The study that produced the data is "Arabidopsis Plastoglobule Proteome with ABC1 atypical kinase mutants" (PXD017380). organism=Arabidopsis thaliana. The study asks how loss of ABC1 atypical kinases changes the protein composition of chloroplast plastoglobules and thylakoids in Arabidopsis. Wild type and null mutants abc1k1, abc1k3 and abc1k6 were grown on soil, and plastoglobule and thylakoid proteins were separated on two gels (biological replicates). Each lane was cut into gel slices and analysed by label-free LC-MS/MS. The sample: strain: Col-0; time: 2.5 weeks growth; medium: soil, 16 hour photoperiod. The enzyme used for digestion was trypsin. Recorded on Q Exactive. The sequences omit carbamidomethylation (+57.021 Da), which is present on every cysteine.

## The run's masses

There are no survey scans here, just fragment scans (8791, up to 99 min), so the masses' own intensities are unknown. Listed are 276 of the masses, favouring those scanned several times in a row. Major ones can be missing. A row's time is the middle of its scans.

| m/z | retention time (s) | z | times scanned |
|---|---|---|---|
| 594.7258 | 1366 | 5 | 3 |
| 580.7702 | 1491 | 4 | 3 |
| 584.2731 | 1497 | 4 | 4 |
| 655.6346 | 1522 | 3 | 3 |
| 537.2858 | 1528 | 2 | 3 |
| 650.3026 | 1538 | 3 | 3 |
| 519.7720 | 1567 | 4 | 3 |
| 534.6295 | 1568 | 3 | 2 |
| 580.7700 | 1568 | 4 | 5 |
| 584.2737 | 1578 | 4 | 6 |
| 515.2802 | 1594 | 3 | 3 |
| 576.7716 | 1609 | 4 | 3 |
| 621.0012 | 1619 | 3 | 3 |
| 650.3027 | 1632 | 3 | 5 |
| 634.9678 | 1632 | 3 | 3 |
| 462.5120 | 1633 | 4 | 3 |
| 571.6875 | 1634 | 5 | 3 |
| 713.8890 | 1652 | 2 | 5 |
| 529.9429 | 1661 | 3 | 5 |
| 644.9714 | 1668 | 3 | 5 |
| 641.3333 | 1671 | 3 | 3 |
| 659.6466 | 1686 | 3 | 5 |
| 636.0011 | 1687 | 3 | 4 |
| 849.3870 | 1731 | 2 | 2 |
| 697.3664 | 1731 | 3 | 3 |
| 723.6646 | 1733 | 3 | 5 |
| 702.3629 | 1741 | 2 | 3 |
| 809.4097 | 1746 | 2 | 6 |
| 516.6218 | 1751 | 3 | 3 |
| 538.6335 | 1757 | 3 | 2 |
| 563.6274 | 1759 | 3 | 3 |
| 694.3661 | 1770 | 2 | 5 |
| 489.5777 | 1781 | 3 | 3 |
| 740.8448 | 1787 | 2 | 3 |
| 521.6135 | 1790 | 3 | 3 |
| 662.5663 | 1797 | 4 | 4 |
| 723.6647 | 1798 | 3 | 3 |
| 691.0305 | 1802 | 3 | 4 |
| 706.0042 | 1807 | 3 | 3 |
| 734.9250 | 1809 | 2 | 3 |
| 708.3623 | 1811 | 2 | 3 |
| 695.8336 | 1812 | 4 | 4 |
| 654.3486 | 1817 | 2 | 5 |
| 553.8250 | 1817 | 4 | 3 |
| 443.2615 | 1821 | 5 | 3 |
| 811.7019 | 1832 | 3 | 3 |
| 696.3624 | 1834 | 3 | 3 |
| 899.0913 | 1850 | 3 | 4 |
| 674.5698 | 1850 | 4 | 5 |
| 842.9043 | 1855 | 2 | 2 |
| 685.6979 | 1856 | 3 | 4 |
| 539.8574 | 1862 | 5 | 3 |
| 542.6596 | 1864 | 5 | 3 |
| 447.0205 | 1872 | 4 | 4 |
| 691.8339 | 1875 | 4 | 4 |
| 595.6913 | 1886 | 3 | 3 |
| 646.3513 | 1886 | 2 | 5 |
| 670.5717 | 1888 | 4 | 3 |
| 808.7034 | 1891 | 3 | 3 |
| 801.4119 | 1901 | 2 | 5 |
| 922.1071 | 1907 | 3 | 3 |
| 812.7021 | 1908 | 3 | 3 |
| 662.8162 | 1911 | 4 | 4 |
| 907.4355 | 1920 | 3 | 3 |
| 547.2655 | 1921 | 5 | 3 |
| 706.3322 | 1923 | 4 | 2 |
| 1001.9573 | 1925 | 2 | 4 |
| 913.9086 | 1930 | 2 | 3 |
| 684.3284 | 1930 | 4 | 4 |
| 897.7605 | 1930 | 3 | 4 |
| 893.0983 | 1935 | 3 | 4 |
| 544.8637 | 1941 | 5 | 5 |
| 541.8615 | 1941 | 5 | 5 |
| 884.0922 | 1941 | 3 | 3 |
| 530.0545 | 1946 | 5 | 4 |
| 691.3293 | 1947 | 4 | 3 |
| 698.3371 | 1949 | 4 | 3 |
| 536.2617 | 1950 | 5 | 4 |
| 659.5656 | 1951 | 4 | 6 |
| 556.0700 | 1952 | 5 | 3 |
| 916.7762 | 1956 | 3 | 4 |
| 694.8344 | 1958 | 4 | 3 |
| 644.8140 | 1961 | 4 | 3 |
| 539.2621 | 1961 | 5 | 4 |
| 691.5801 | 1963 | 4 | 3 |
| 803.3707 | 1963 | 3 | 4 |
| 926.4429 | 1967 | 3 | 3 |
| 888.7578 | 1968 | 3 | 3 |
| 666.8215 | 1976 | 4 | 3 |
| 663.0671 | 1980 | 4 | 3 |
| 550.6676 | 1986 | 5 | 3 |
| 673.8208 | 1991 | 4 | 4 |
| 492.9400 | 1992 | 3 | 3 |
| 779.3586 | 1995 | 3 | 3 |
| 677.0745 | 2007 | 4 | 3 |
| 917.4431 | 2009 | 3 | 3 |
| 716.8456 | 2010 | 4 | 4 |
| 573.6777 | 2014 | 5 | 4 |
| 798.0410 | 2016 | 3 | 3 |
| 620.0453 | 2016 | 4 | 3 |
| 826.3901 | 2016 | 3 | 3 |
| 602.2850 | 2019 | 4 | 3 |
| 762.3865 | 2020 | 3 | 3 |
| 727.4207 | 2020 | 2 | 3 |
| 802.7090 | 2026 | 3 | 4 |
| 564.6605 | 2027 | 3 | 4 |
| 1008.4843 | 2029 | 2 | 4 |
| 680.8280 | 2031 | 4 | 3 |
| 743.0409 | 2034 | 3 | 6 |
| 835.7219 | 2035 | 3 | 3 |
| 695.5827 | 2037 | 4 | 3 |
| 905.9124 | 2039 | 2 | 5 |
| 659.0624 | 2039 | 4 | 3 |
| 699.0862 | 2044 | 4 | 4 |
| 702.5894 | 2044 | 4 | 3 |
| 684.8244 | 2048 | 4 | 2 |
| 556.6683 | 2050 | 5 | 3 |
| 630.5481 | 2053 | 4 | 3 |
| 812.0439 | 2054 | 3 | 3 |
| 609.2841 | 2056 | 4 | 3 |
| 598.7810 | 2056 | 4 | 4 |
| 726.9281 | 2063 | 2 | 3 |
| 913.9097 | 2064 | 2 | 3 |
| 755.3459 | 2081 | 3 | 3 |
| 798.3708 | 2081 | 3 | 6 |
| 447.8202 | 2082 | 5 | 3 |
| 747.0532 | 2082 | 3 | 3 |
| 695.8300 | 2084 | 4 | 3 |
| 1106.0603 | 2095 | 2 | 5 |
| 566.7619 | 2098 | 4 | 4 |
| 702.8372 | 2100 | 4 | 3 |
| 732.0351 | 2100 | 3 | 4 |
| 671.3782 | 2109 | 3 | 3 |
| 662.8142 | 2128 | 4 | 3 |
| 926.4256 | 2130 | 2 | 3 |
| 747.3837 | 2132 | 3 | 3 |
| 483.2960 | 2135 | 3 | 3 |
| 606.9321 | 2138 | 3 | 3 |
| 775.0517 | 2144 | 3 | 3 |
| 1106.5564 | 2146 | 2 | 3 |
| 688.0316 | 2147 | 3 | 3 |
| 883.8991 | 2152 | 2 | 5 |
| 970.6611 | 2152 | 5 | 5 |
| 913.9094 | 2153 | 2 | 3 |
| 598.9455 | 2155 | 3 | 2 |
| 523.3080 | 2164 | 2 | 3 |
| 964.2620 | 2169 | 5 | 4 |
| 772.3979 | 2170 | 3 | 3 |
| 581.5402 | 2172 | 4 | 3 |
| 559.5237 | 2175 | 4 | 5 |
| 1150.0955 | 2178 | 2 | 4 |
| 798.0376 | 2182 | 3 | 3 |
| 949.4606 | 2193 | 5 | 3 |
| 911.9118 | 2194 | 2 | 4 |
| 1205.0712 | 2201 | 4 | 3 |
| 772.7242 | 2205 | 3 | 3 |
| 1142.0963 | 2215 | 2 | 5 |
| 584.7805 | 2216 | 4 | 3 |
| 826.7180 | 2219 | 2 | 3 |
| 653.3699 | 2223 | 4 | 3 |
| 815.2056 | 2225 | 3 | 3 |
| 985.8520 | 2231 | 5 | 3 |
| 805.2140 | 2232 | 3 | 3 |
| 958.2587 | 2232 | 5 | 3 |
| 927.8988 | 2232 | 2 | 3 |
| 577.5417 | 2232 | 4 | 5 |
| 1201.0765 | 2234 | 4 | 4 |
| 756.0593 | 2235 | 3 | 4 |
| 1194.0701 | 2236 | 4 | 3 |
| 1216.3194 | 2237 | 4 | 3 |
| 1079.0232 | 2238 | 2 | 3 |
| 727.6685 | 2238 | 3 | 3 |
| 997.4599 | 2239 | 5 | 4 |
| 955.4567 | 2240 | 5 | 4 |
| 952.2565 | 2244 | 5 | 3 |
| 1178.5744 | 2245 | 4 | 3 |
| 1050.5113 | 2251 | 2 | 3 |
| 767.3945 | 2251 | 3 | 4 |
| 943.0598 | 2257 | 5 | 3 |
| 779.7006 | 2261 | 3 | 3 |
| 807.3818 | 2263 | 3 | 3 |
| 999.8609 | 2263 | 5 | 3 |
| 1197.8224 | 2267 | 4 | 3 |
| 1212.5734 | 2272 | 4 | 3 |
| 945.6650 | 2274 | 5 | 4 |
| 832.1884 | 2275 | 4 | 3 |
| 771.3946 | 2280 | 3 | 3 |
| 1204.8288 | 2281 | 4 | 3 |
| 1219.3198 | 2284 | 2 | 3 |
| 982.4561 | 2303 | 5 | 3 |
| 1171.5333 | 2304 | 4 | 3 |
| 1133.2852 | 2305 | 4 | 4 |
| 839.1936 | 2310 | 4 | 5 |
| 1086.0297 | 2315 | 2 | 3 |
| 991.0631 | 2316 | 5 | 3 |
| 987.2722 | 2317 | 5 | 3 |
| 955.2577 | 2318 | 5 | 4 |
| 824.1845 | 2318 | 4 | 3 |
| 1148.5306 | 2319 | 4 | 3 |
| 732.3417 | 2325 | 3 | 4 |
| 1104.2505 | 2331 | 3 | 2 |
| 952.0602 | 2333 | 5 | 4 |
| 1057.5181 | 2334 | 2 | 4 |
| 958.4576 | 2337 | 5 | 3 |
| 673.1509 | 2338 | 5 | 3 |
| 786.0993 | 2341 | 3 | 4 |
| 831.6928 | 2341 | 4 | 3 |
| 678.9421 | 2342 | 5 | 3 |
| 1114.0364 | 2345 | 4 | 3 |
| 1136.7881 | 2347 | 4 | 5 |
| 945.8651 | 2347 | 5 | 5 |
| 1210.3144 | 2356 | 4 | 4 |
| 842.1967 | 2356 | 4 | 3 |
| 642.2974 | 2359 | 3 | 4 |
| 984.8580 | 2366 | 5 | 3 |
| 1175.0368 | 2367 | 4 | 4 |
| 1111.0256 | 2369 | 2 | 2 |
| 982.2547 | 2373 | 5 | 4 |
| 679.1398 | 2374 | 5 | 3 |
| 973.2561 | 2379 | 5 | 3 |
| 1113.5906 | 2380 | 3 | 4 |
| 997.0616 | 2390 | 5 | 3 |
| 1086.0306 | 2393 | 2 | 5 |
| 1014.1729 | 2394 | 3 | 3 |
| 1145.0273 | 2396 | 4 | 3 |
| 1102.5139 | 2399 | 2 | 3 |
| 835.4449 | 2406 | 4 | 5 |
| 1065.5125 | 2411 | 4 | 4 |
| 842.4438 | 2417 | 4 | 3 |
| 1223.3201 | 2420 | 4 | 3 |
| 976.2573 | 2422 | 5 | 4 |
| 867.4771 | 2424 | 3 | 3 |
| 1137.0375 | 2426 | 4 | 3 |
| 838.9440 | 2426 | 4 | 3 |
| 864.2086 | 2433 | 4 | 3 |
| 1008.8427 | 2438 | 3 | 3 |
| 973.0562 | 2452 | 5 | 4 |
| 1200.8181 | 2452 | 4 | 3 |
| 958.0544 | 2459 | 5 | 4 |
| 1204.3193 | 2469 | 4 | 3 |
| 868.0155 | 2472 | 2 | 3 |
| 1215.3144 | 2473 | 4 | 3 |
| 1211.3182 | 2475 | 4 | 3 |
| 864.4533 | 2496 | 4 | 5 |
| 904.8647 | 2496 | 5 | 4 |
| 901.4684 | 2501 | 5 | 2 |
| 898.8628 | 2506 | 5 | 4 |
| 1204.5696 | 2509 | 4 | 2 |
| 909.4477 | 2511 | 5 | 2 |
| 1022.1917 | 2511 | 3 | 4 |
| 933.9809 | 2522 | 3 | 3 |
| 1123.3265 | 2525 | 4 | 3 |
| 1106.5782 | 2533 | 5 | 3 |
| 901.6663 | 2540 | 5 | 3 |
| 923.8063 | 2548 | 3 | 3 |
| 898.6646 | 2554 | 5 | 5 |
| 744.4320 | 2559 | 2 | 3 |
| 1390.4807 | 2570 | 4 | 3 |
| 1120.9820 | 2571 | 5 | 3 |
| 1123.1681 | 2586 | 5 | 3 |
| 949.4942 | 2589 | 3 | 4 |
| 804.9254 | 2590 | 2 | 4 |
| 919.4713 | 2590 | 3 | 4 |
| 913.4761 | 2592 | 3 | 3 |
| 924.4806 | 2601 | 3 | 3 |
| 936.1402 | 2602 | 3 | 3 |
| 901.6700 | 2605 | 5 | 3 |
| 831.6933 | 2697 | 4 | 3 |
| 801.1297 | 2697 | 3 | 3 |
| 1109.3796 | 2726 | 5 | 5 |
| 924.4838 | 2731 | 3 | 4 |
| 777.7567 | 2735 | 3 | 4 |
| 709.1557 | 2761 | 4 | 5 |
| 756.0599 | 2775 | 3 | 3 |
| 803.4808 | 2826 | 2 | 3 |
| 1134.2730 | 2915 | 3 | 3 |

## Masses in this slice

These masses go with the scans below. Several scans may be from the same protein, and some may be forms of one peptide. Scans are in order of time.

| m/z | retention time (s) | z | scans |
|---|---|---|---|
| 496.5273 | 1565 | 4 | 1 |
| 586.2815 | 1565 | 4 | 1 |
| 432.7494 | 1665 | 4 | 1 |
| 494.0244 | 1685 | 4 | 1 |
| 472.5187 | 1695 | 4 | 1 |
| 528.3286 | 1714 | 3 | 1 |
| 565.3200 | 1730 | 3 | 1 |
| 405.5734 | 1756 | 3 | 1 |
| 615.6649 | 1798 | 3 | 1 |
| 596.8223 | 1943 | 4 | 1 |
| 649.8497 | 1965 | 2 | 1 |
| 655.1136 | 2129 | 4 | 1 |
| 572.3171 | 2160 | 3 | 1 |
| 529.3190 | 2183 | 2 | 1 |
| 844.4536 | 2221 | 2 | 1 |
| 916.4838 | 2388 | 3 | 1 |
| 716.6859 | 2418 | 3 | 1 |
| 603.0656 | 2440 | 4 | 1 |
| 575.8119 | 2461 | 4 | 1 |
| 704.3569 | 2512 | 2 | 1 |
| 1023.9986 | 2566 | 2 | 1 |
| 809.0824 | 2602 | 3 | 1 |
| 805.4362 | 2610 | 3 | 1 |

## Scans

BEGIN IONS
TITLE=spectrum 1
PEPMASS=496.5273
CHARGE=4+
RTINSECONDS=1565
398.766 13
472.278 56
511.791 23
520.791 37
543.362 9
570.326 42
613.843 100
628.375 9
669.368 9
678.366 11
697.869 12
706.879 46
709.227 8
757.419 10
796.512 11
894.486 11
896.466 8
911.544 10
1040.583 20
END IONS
ID: KITEVGESVEDHSKLIAK - fairly confident, 90%
From: UPF0496 protein At3g28270 (At3g28270, Q9LHD9)
What each peak is: 796.512: y7; 398.766: y7^2+; 911.544: y8; 1040.583: y9; 520.791: y9^2+; 570.326: y10^2+; 613.843: y11^2+; 678.366: y12^2+; 706.879: y13^2+; 472.278: b4; 628.375: b6; 757.419: b7; 511.791: y9-18^2+; 669.368: y12-18^2+; 697.869: y13-18^2+

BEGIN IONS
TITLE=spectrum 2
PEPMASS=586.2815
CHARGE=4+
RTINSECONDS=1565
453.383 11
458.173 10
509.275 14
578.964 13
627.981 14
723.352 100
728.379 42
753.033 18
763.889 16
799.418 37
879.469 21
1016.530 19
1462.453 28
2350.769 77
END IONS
ID: SSGDNFHAAPNIDHSQDFVRK - fairly confident, 90%
From: Alpha-amylase 3, chloroplastic (AMY3, Q94A41)
What each peak is: 879.469: y7; 1016.530: y8; 728.379: y12^2+; 763.889: y13^2+; 799.418: y14^2+; 578.964: y15^3+; 627.981: y16^3+; 723.352: y19^3+

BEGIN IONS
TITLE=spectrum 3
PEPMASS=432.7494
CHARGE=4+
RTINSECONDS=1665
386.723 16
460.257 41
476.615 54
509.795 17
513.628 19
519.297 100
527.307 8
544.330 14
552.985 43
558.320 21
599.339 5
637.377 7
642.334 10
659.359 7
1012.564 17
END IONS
ID: ATQGRVPVFLDGGVRR - confident, 99%
From: (S)-2-hydroxy-acid oxidase (AT9943_LOCUS11023, A0A7G2EKV9)
What each peak is: 544.330: y5; 659.359: y6; 386.723: y7^2+; 460.257: y8^2+; 509.795: y9^2+; 558.320: y10^2+; 476.615: y13^3+; 519.297: y14^3+; 552.985: y15^3+; 527.307: y5-17; 642.334: y6-17; 599.339: y11-17^2+

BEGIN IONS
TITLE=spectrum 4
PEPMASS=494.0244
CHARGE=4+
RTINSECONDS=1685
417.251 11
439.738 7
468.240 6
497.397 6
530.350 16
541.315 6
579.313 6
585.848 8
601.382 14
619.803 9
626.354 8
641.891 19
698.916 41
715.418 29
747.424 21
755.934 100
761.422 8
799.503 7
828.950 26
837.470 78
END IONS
ID: VAEYNNIRGQLNAINRK - confident, 99%
From: V-type proton ATPase subunit C (VHA-C, Q9SDS7)
What each peak is: 417.251: y3; 530.350: y4; 601.382: y5; 715.418: y6; 641.891: y11^2+; 698.916: y12^2+; 755.934: y13^2+; 837.470: y14^2+; 747.424: y13-17^2+; 828.950: y14-17^2+

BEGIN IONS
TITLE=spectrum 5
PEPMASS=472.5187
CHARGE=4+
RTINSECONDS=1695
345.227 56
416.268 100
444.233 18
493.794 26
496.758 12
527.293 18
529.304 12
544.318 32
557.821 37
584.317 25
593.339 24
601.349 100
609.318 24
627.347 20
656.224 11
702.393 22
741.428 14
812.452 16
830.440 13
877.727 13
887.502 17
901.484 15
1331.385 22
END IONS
ID: KKDPGTIFVAGATGQAGIR - confident, 99%
From: Protein PLASTID TRANSCRIPTIONALLY ACTIVE 16, chloroplastic (PTAC16, Q9STF2)
What each peak is: 345.227: y3; 416.268: y4; 544.318: y5; 601.349: y6; 702.393: y7; 830.440: y9; 901.484: y10; 627.347: b6; 887.502: b8; 493.794: b9^2+; 529.304: b10^2+; 557.821: b11^2+; 593.339: b12^2+; 527.293: y5-17; 584.317: y6-17; 812.452: y9-18

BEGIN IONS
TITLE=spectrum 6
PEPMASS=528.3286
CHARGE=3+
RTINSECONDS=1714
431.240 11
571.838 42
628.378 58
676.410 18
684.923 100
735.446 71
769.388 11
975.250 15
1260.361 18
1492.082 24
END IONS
ID: LTLIALRNEKINGK - fairly confident, 90%
From: hypothetical protein (AT9943_LOCUS17567, A0A7G2F3G0)
What each peak is: 571.838: y10^2+; 628.378: y11^2+; 684.923: y12^2+; 735.446: y13^2+; 676.410: y12-17^2+

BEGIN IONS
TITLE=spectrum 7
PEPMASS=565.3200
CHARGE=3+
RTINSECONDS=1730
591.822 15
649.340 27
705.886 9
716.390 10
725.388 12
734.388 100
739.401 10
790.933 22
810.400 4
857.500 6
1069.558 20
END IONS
ID: IIGIDIDSKKYETAK - confident, 99%
From: Alcohol dehydrogenase class-3 (ADH2, Q96533)
What each peak is: 739.401: y6; 1069.558: y9; 591.822: y10^2+; 649.340: y11^2+; 705.886: y12^2+; 734.388: y13^2+; 790.933: y14^2+; 725.388: y13-18^2+

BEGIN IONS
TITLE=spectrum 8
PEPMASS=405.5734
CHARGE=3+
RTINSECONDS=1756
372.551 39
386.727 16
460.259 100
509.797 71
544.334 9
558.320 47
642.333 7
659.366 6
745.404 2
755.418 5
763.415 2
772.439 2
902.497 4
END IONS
Compared with scan 3, this peptide measures about 513.27 Da lighter. The peaks in common include scan 3's y5, y6, y7^2+, y8^2+, y9^2+ and y10^2+.
ID: VPVFLDGGVRR - confident, 99%
From: (S)-2-hydroxy-acid oxidase (AT9943_LOCUS11023, A0A7G2EKV9)
What each peak is: 544.334: y5; 659.366: y6; 772.439: y7; 386.727: y7^2+; 460.259: y8^2+; 509.797: y9^2+; 558.320: y10^2+; 372.551: y10^3+; 642.333: y6-17; 755.418: y7-17; 902.497: y8-17

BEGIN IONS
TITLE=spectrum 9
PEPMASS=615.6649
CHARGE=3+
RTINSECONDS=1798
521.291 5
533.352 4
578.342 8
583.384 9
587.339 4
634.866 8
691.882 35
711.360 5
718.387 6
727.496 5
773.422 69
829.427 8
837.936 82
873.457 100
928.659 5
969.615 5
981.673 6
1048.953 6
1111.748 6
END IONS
Compared with scan 4, the neutral mass is about 128.10 Da lighter. Shifted by that mass, divided by the ion's charge: that scan's y12^2+ to 634.866 (y11^2+ here), y13^2+ to 691.882 (y12^2+ here), y14^2+ to 773.422 (y13^2+ here).
ID: VAEYNNIRGQLNAINR - fairly confident, 90%
From: V-type proton ATPase subunit C (VHA-C, Q9SDS7)
What each peak is: 521.291: y9^2+; 634.866: y11^2+; 691.882: y12^2+; 773.422: y13^2+; 837.936: y14^2+; 873.457: y15^2+; 829.427: y14-17^2+

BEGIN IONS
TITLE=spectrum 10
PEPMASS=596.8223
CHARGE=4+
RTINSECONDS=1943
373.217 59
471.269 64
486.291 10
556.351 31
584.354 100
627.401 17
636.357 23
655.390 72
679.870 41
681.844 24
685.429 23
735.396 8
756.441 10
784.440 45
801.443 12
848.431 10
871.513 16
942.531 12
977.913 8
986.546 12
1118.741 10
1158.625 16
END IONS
ID: RVSAGLAENQSLSEAWAKIPEK - confident, 99%
From: Photosystem II CP47 reaction center protein (psbB, P56777)
What each peak is: 486.291: y4; 685.429: y6; 871.513: y7; 942.531: y8; 1158.625: y10; 636.357: y11^2+; 679.870: y12^2+; 471.269: b5; 584.354: b6; 655.390: b7; 784.440: b8; 735.396: y13-17^2+; 756.441: a8

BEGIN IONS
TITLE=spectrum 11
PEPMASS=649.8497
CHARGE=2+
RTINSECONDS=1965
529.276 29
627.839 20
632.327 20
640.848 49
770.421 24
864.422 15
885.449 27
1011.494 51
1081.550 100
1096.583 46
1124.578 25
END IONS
ID: SIGRDFSTFIR - confident, 99%
From: Violaxanthin de-epoxidase, chloroplastic (VDE1, Q39249)
What each peak is: 770.421: y6; 885.449: y7; 529.276: b5; 864.422: b8; 1011.494: b9; 1124.578: b10; 1081.550: y9-17; 1096.583: a10; 640.848: prec-18^2+

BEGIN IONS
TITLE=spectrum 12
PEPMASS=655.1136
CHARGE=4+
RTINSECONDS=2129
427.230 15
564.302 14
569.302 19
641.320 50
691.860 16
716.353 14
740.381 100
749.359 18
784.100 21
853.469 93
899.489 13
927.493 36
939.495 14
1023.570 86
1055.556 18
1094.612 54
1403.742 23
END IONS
ID: GVLTGEDARIAIQAGAAGIIVSNHGAR - tentative, 60%
From: (S)-2-hydroxy-acid oxidase (AT9943_LOCUS11023, A0A7G2EKV9) (or a close relative), if the peptide is right
What each peak is: 641.320: y6; 740.381: y7; 853.469: y8; 427.230: y8^2+; 1023.570: y10; 1094.612: y11; 1403.742: y15-18

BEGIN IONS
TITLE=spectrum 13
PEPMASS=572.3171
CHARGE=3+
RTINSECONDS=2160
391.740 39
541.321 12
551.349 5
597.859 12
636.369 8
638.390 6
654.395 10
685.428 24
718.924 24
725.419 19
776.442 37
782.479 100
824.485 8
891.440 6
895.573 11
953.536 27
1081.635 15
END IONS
ID: YDEIIKEVSSYLKK - confident, 99%
From: Elongation factor 1-alpha 1 (A1, P0DH99)
What each peak is: 551.349: y4; 638.390: y5; 725.419: y6; 824.485: y7; 953.536: y8; 1081.635: y9; 541.321: y9^2+; 597.859: y10^2+; 654.395: y11^2+; 718.924: y12^2+; 776.442: y13^2+; 891.440: b7

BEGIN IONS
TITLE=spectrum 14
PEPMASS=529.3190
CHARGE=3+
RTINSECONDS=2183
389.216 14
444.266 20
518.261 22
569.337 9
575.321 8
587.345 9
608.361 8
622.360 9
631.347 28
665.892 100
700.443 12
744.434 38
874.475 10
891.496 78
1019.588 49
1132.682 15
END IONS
ID: AAIPTIKFLIENGAK - confident, 99%
From: Phosphoglycerate kinase 2, chloroplastic (At1g56190, P50318)
What each peak is: 389.216: y4; 518.261: y5; 631.347: y6; 744.434: y7; 891.496: y8; 1019.588: y9; 1132.682: y10; 665.892: y12^2+; 444.266: y12^3+; 874.475: y8-17; 608.361: y11-18^2+; 700.443: internal PTIKFL

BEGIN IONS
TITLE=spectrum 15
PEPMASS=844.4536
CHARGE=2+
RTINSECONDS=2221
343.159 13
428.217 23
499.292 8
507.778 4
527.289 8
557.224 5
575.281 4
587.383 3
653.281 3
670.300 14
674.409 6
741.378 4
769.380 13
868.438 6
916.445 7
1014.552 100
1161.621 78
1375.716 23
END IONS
ID: AIQDVFPNESELVVK - fairly confident, 90%
From: Succinate--CoA ligase [ADP-forming] subunit beta, mitochondrial (At2g20420, O82662)
What each peak is: 587.383: y5; 674.409: y6; 1014.552: y9; 507.778: y9^2+; 1161.621: y10; 1375.716: y12; 428.217: b4; 527.289: b5; 868.438: b8-17; 499.292: a5; 557.224: internal PNESE

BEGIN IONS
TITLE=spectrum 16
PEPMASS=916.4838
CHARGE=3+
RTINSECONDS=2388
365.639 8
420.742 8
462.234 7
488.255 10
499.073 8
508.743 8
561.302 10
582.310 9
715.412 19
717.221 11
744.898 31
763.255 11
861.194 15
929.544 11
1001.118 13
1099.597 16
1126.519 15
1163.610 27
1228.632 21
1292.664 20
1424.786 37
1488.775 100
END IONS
ID: GVSFAVADASILGAPVESM(ox)TLNQQVVK - fairly confident, 90%
From: GDSL esterase/lipase ESM1 (ESM1, Q9LJG3)
What each peak is: 715.412: y6; 929.544: y8; 1163.610: y10; 582.310: y10^2+; 1292.664: y11; 1488.775: y13; 744.898: y13^2+; 462.234: b5; 561.302: b6; 1424.786: y13-64

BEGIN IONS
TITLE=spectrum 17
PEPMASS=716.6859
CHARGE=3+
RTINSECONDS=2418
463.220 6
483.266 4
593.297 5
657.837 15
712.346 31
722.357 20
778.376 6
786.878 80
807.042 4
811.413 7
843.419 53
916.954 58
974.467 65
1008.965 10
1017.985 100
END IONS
ID: LSDFLEEAREFVGDGGGPPR - confident, 99%
From: Phytyl ester synthase 2, chloroplastic (PES2, Q9LW26)
What each peak is: 483.266: y5; 712.346: y8; 811.413: y9; 657.837: y13^2+; 722.357: y14^2+; 786.878: y15^2+; 843.419: y16^2+; 916.954: y17^2+; 974.467: y18^2+; 1017.985: y19^2+; 463.220: b4

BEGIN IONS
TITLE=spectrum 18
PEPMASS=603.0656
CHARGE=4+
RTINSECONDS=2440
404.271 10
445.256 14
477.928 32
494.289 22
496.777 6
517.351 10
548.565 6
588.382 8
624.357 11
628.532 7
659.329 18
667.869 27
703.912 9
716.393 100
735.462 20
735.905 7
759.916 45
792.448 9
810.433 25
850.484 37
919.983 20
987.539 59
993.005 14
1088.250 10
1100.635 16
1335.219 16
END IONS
ID: DVPIFSMTSPSFLHDFAITKR - confident, 99%
From: Probable carotenoid cleavage dioxygenase 4, chloroplastic (CCD4, O49675)
What each peak is: 404.271: y3; 517.351: y4; 588.382: y5; 735.462: y6; 850.484: y7; 987.539: y8; 1100.635: y9; 624.357: y10^2+; 667.869: y11^2+; 716.393: y12^2+; 477.928: y12^3+; 759.916: y13^2+; 810.433: y14^2+; 993.005: y17^2+; 659.329: b6

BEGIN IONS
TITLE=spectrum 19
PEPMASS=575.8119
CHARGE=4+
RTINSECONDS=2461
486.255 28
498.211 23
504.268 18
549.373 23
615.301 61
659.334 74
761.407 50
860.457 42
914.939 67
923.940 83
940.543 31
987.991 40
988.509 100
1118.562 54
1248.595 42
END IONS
ID: IIVKEVEEIEEEVEKEVEK - fairly confident, 90%
From: Violaxanthin de-epoxidase, chloroplastic (VDE1, Q39249)
What each peak is: 504.268: y4; 761.407: y6; 860.457: y7; 1118.562: y9; 923.940: y15^2+; 987.991: y16^2+; 940.543: b8; 486.255: y4-18; 615.301: y10-18^2+; 914.939: y15-18^2+

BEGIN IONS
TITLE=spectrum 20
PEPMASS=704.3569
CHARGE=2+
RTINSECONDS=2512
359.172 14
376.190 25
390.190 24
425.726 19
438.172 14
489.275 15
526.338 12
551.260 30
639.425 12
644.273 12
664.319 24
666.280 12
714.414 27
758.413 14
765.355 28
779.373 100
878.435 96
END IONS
ID: TWEILM(ox)EGWVK - tentative, 60%
From: Pentatricopeptide repeat-containing protein At5g27460 (At5g27460, Q3E911), if the peptide is right
What each peak is: 489.275: y4; 765.355: y6; 878.435: y7

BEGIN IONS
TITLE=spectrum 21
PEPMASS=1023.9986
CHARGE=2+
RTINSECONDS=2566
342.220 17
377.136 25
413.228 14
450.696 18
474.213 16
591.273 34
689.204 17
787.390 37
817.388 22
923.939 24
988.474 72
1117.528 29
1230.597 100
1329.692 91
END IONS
ID: MNMLDLVLEGGSPVGTDNGK - fairly confident, 90%
From: Probable carotenoid cleavage dioxygenase 4, chloroplastic (CCD4, O49675)
What each peak is: 591.273: y6; 787.390: y8; 988.474: y11; 1117.528: y12; 1230.597: y13; 377.136: b3; 817.388: b7

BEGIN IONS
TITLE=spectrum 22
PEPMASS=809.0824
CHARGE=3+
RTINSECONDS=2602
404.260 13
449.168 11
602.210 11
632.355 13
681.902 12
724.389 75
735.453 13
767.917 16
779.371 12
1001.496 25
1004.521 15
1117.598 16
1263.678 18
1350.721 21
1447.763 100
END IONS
ID: DVPIFSMTSPSFLH(ox)DFAITKR - doubtful, 35%
From: Probable carotenoid cleavage dioxygenase 4, chloroplastic (CCD4, O49675), if the peptide is right
What each peak is: 404.260: y3; 735.453: y6; 1263.678: y10; 632.355: y10^2+; 1350.721: y11; 1447.763: y12; 724.389: y12^2+; 767.917: y13^2+; 779.371: b14-18^2+

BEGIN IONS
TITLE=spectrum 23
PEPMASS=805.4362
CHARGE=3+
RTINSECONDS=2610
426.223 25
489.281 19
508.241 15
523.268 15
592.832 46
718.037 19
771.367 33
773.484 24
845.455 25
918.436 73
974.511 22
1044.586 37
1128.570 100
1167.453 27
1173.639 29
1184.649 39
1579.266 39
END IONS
ID: KLDDNGQFPLLEDGVDLATIIK - fairly confident, 90%
From: Phytyl ester synthase 2, chloroplastic (PES2, Q9LW26)
What each peak is: 773.484: y7; 1044.586: y10; 1173.639: y11; 771.367: b7; 918.436: b8; 508.241: b9^2+; 1128.570: b10

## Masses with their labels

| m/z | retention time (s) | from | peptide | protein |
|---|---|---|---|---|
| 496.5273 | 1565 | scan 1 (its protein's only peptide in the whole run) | KITEVGESVEDHSKLIAK | At3g28270 (rests on one peptide) |
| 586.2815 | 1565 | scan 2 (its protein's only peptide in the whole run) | SSGDNFHAAPNIDHSQDFVRK | AMY3 (rests on one peptide) |
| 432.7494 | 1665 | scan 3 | ATQGRVPVFLDGGVRR | (S)-2-hydroxy-acid oxidase (A0A7G2EKV9) |
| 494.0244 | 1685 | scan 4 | VAEYNNIRGQLNAINRK | VHA-C |
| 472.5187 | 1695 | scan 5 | KKDPGTIFVAGATGQAGIR | PTAC16 |
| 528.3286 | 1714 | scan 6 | LTLIALRNEKINGK | hypothetical protein (A0A7G2F3G0) |
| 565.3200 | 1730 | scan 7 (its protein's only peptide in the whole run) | IIGIDIDSKKYETAK | ADH2 (rests on one peptide) |
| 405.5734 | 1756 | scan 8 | VPVFLDGGVRR | (S)-2-hydroxy-acid oxidase (A0A7G2EKV9) |
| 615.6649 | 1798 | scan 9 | VAEYNNIRGQLNAINR | VHA-C |
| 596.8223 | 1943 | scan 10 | RVSAGLAENQSLSEAWAKIPEK | psbB |
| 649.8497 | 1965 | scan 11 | SIGRDFSTFIR | VDE1 |
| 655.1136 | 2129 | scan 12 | GVLTGEDARIAIQAGAAGIIVSNHGAR (uncertain) | (S)-2-hydroxy-acid oxidase (A0A7G2EKV9) (or a close relative), if the peptide is right |
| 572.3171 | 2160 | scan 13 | YDEIIKEVSSYLKK | A1 |
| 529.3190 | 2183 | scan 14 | AAIPTIKFLIENGAK | At1g56190 |
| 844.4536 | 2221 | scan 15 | AIQDVFPNESELVVK | At2g20420 |
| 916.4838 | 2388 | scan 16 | GVSFAVADASILGAPVESM(ox)TLNQQVVK | ESM1 |
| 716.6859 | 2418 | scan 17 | LSDFLEEAREFVGDGGGPPR | PES2 |
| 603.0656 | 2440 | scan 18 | DVPIFSMTSPSFLHDFAITKR | CCD4 |
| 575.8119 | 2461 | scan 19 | IIVKEVEEIEEEVEKEVEK | VDE1 |
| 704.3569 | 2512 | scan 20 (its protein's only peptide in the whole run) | TWEILM(ox)EGWVK (uncertain) | At5g27460, if the peptide is right (rests on one peptide) |
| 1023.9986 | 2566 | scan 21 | MNMLDLVLEGGSPVGTDNGK | CCD4 |
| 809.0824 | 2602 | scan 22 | DVPIFSMTSPSFLH(ox)DFAITKR (only a guess) | CCD4, if the peptide is right |
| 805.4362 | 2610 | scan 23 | KLDDNGQFPLLEDGVDLATIIK | PES2 |

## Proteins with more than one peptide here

- Scans 3 and 8: 2 peptides of (S)-2-hydroxy-acid oxidase (AT9943_LOCUS11023, A0A7G2EKV9). These scans cover residues 275-290 of its 744 residues. Scan 12 may belong here too.
- Scans 4 and 9: 2 peptides of V-type proton ATPase subunit C (VHA-C, Q9SDS7). These scans cover residues 140-156 of its 375 residues.
- Scans 11 and 19: 2 peptides of Violaxanthin de-epoxidase, chloroplastic (VDE1, Q39249). These scans cover residues 347-357 and 382-400 of its 462 residues.
- Scans 17 and 23: 2 peptides of Phytyl ester synthase 2, chloroplastic (PES2, Q9LW26). These scans cover residues 87-106 and 359-380 of its 701 residues.
- Scans 18 and 21: 2 peptides of Probable carotenoid cleavage dioxygenase 4, chloroplastic (CCD4, O49675). These scans cover residues 323-343 and 356-375 of its 595 residues. Scan 22 may belong here too.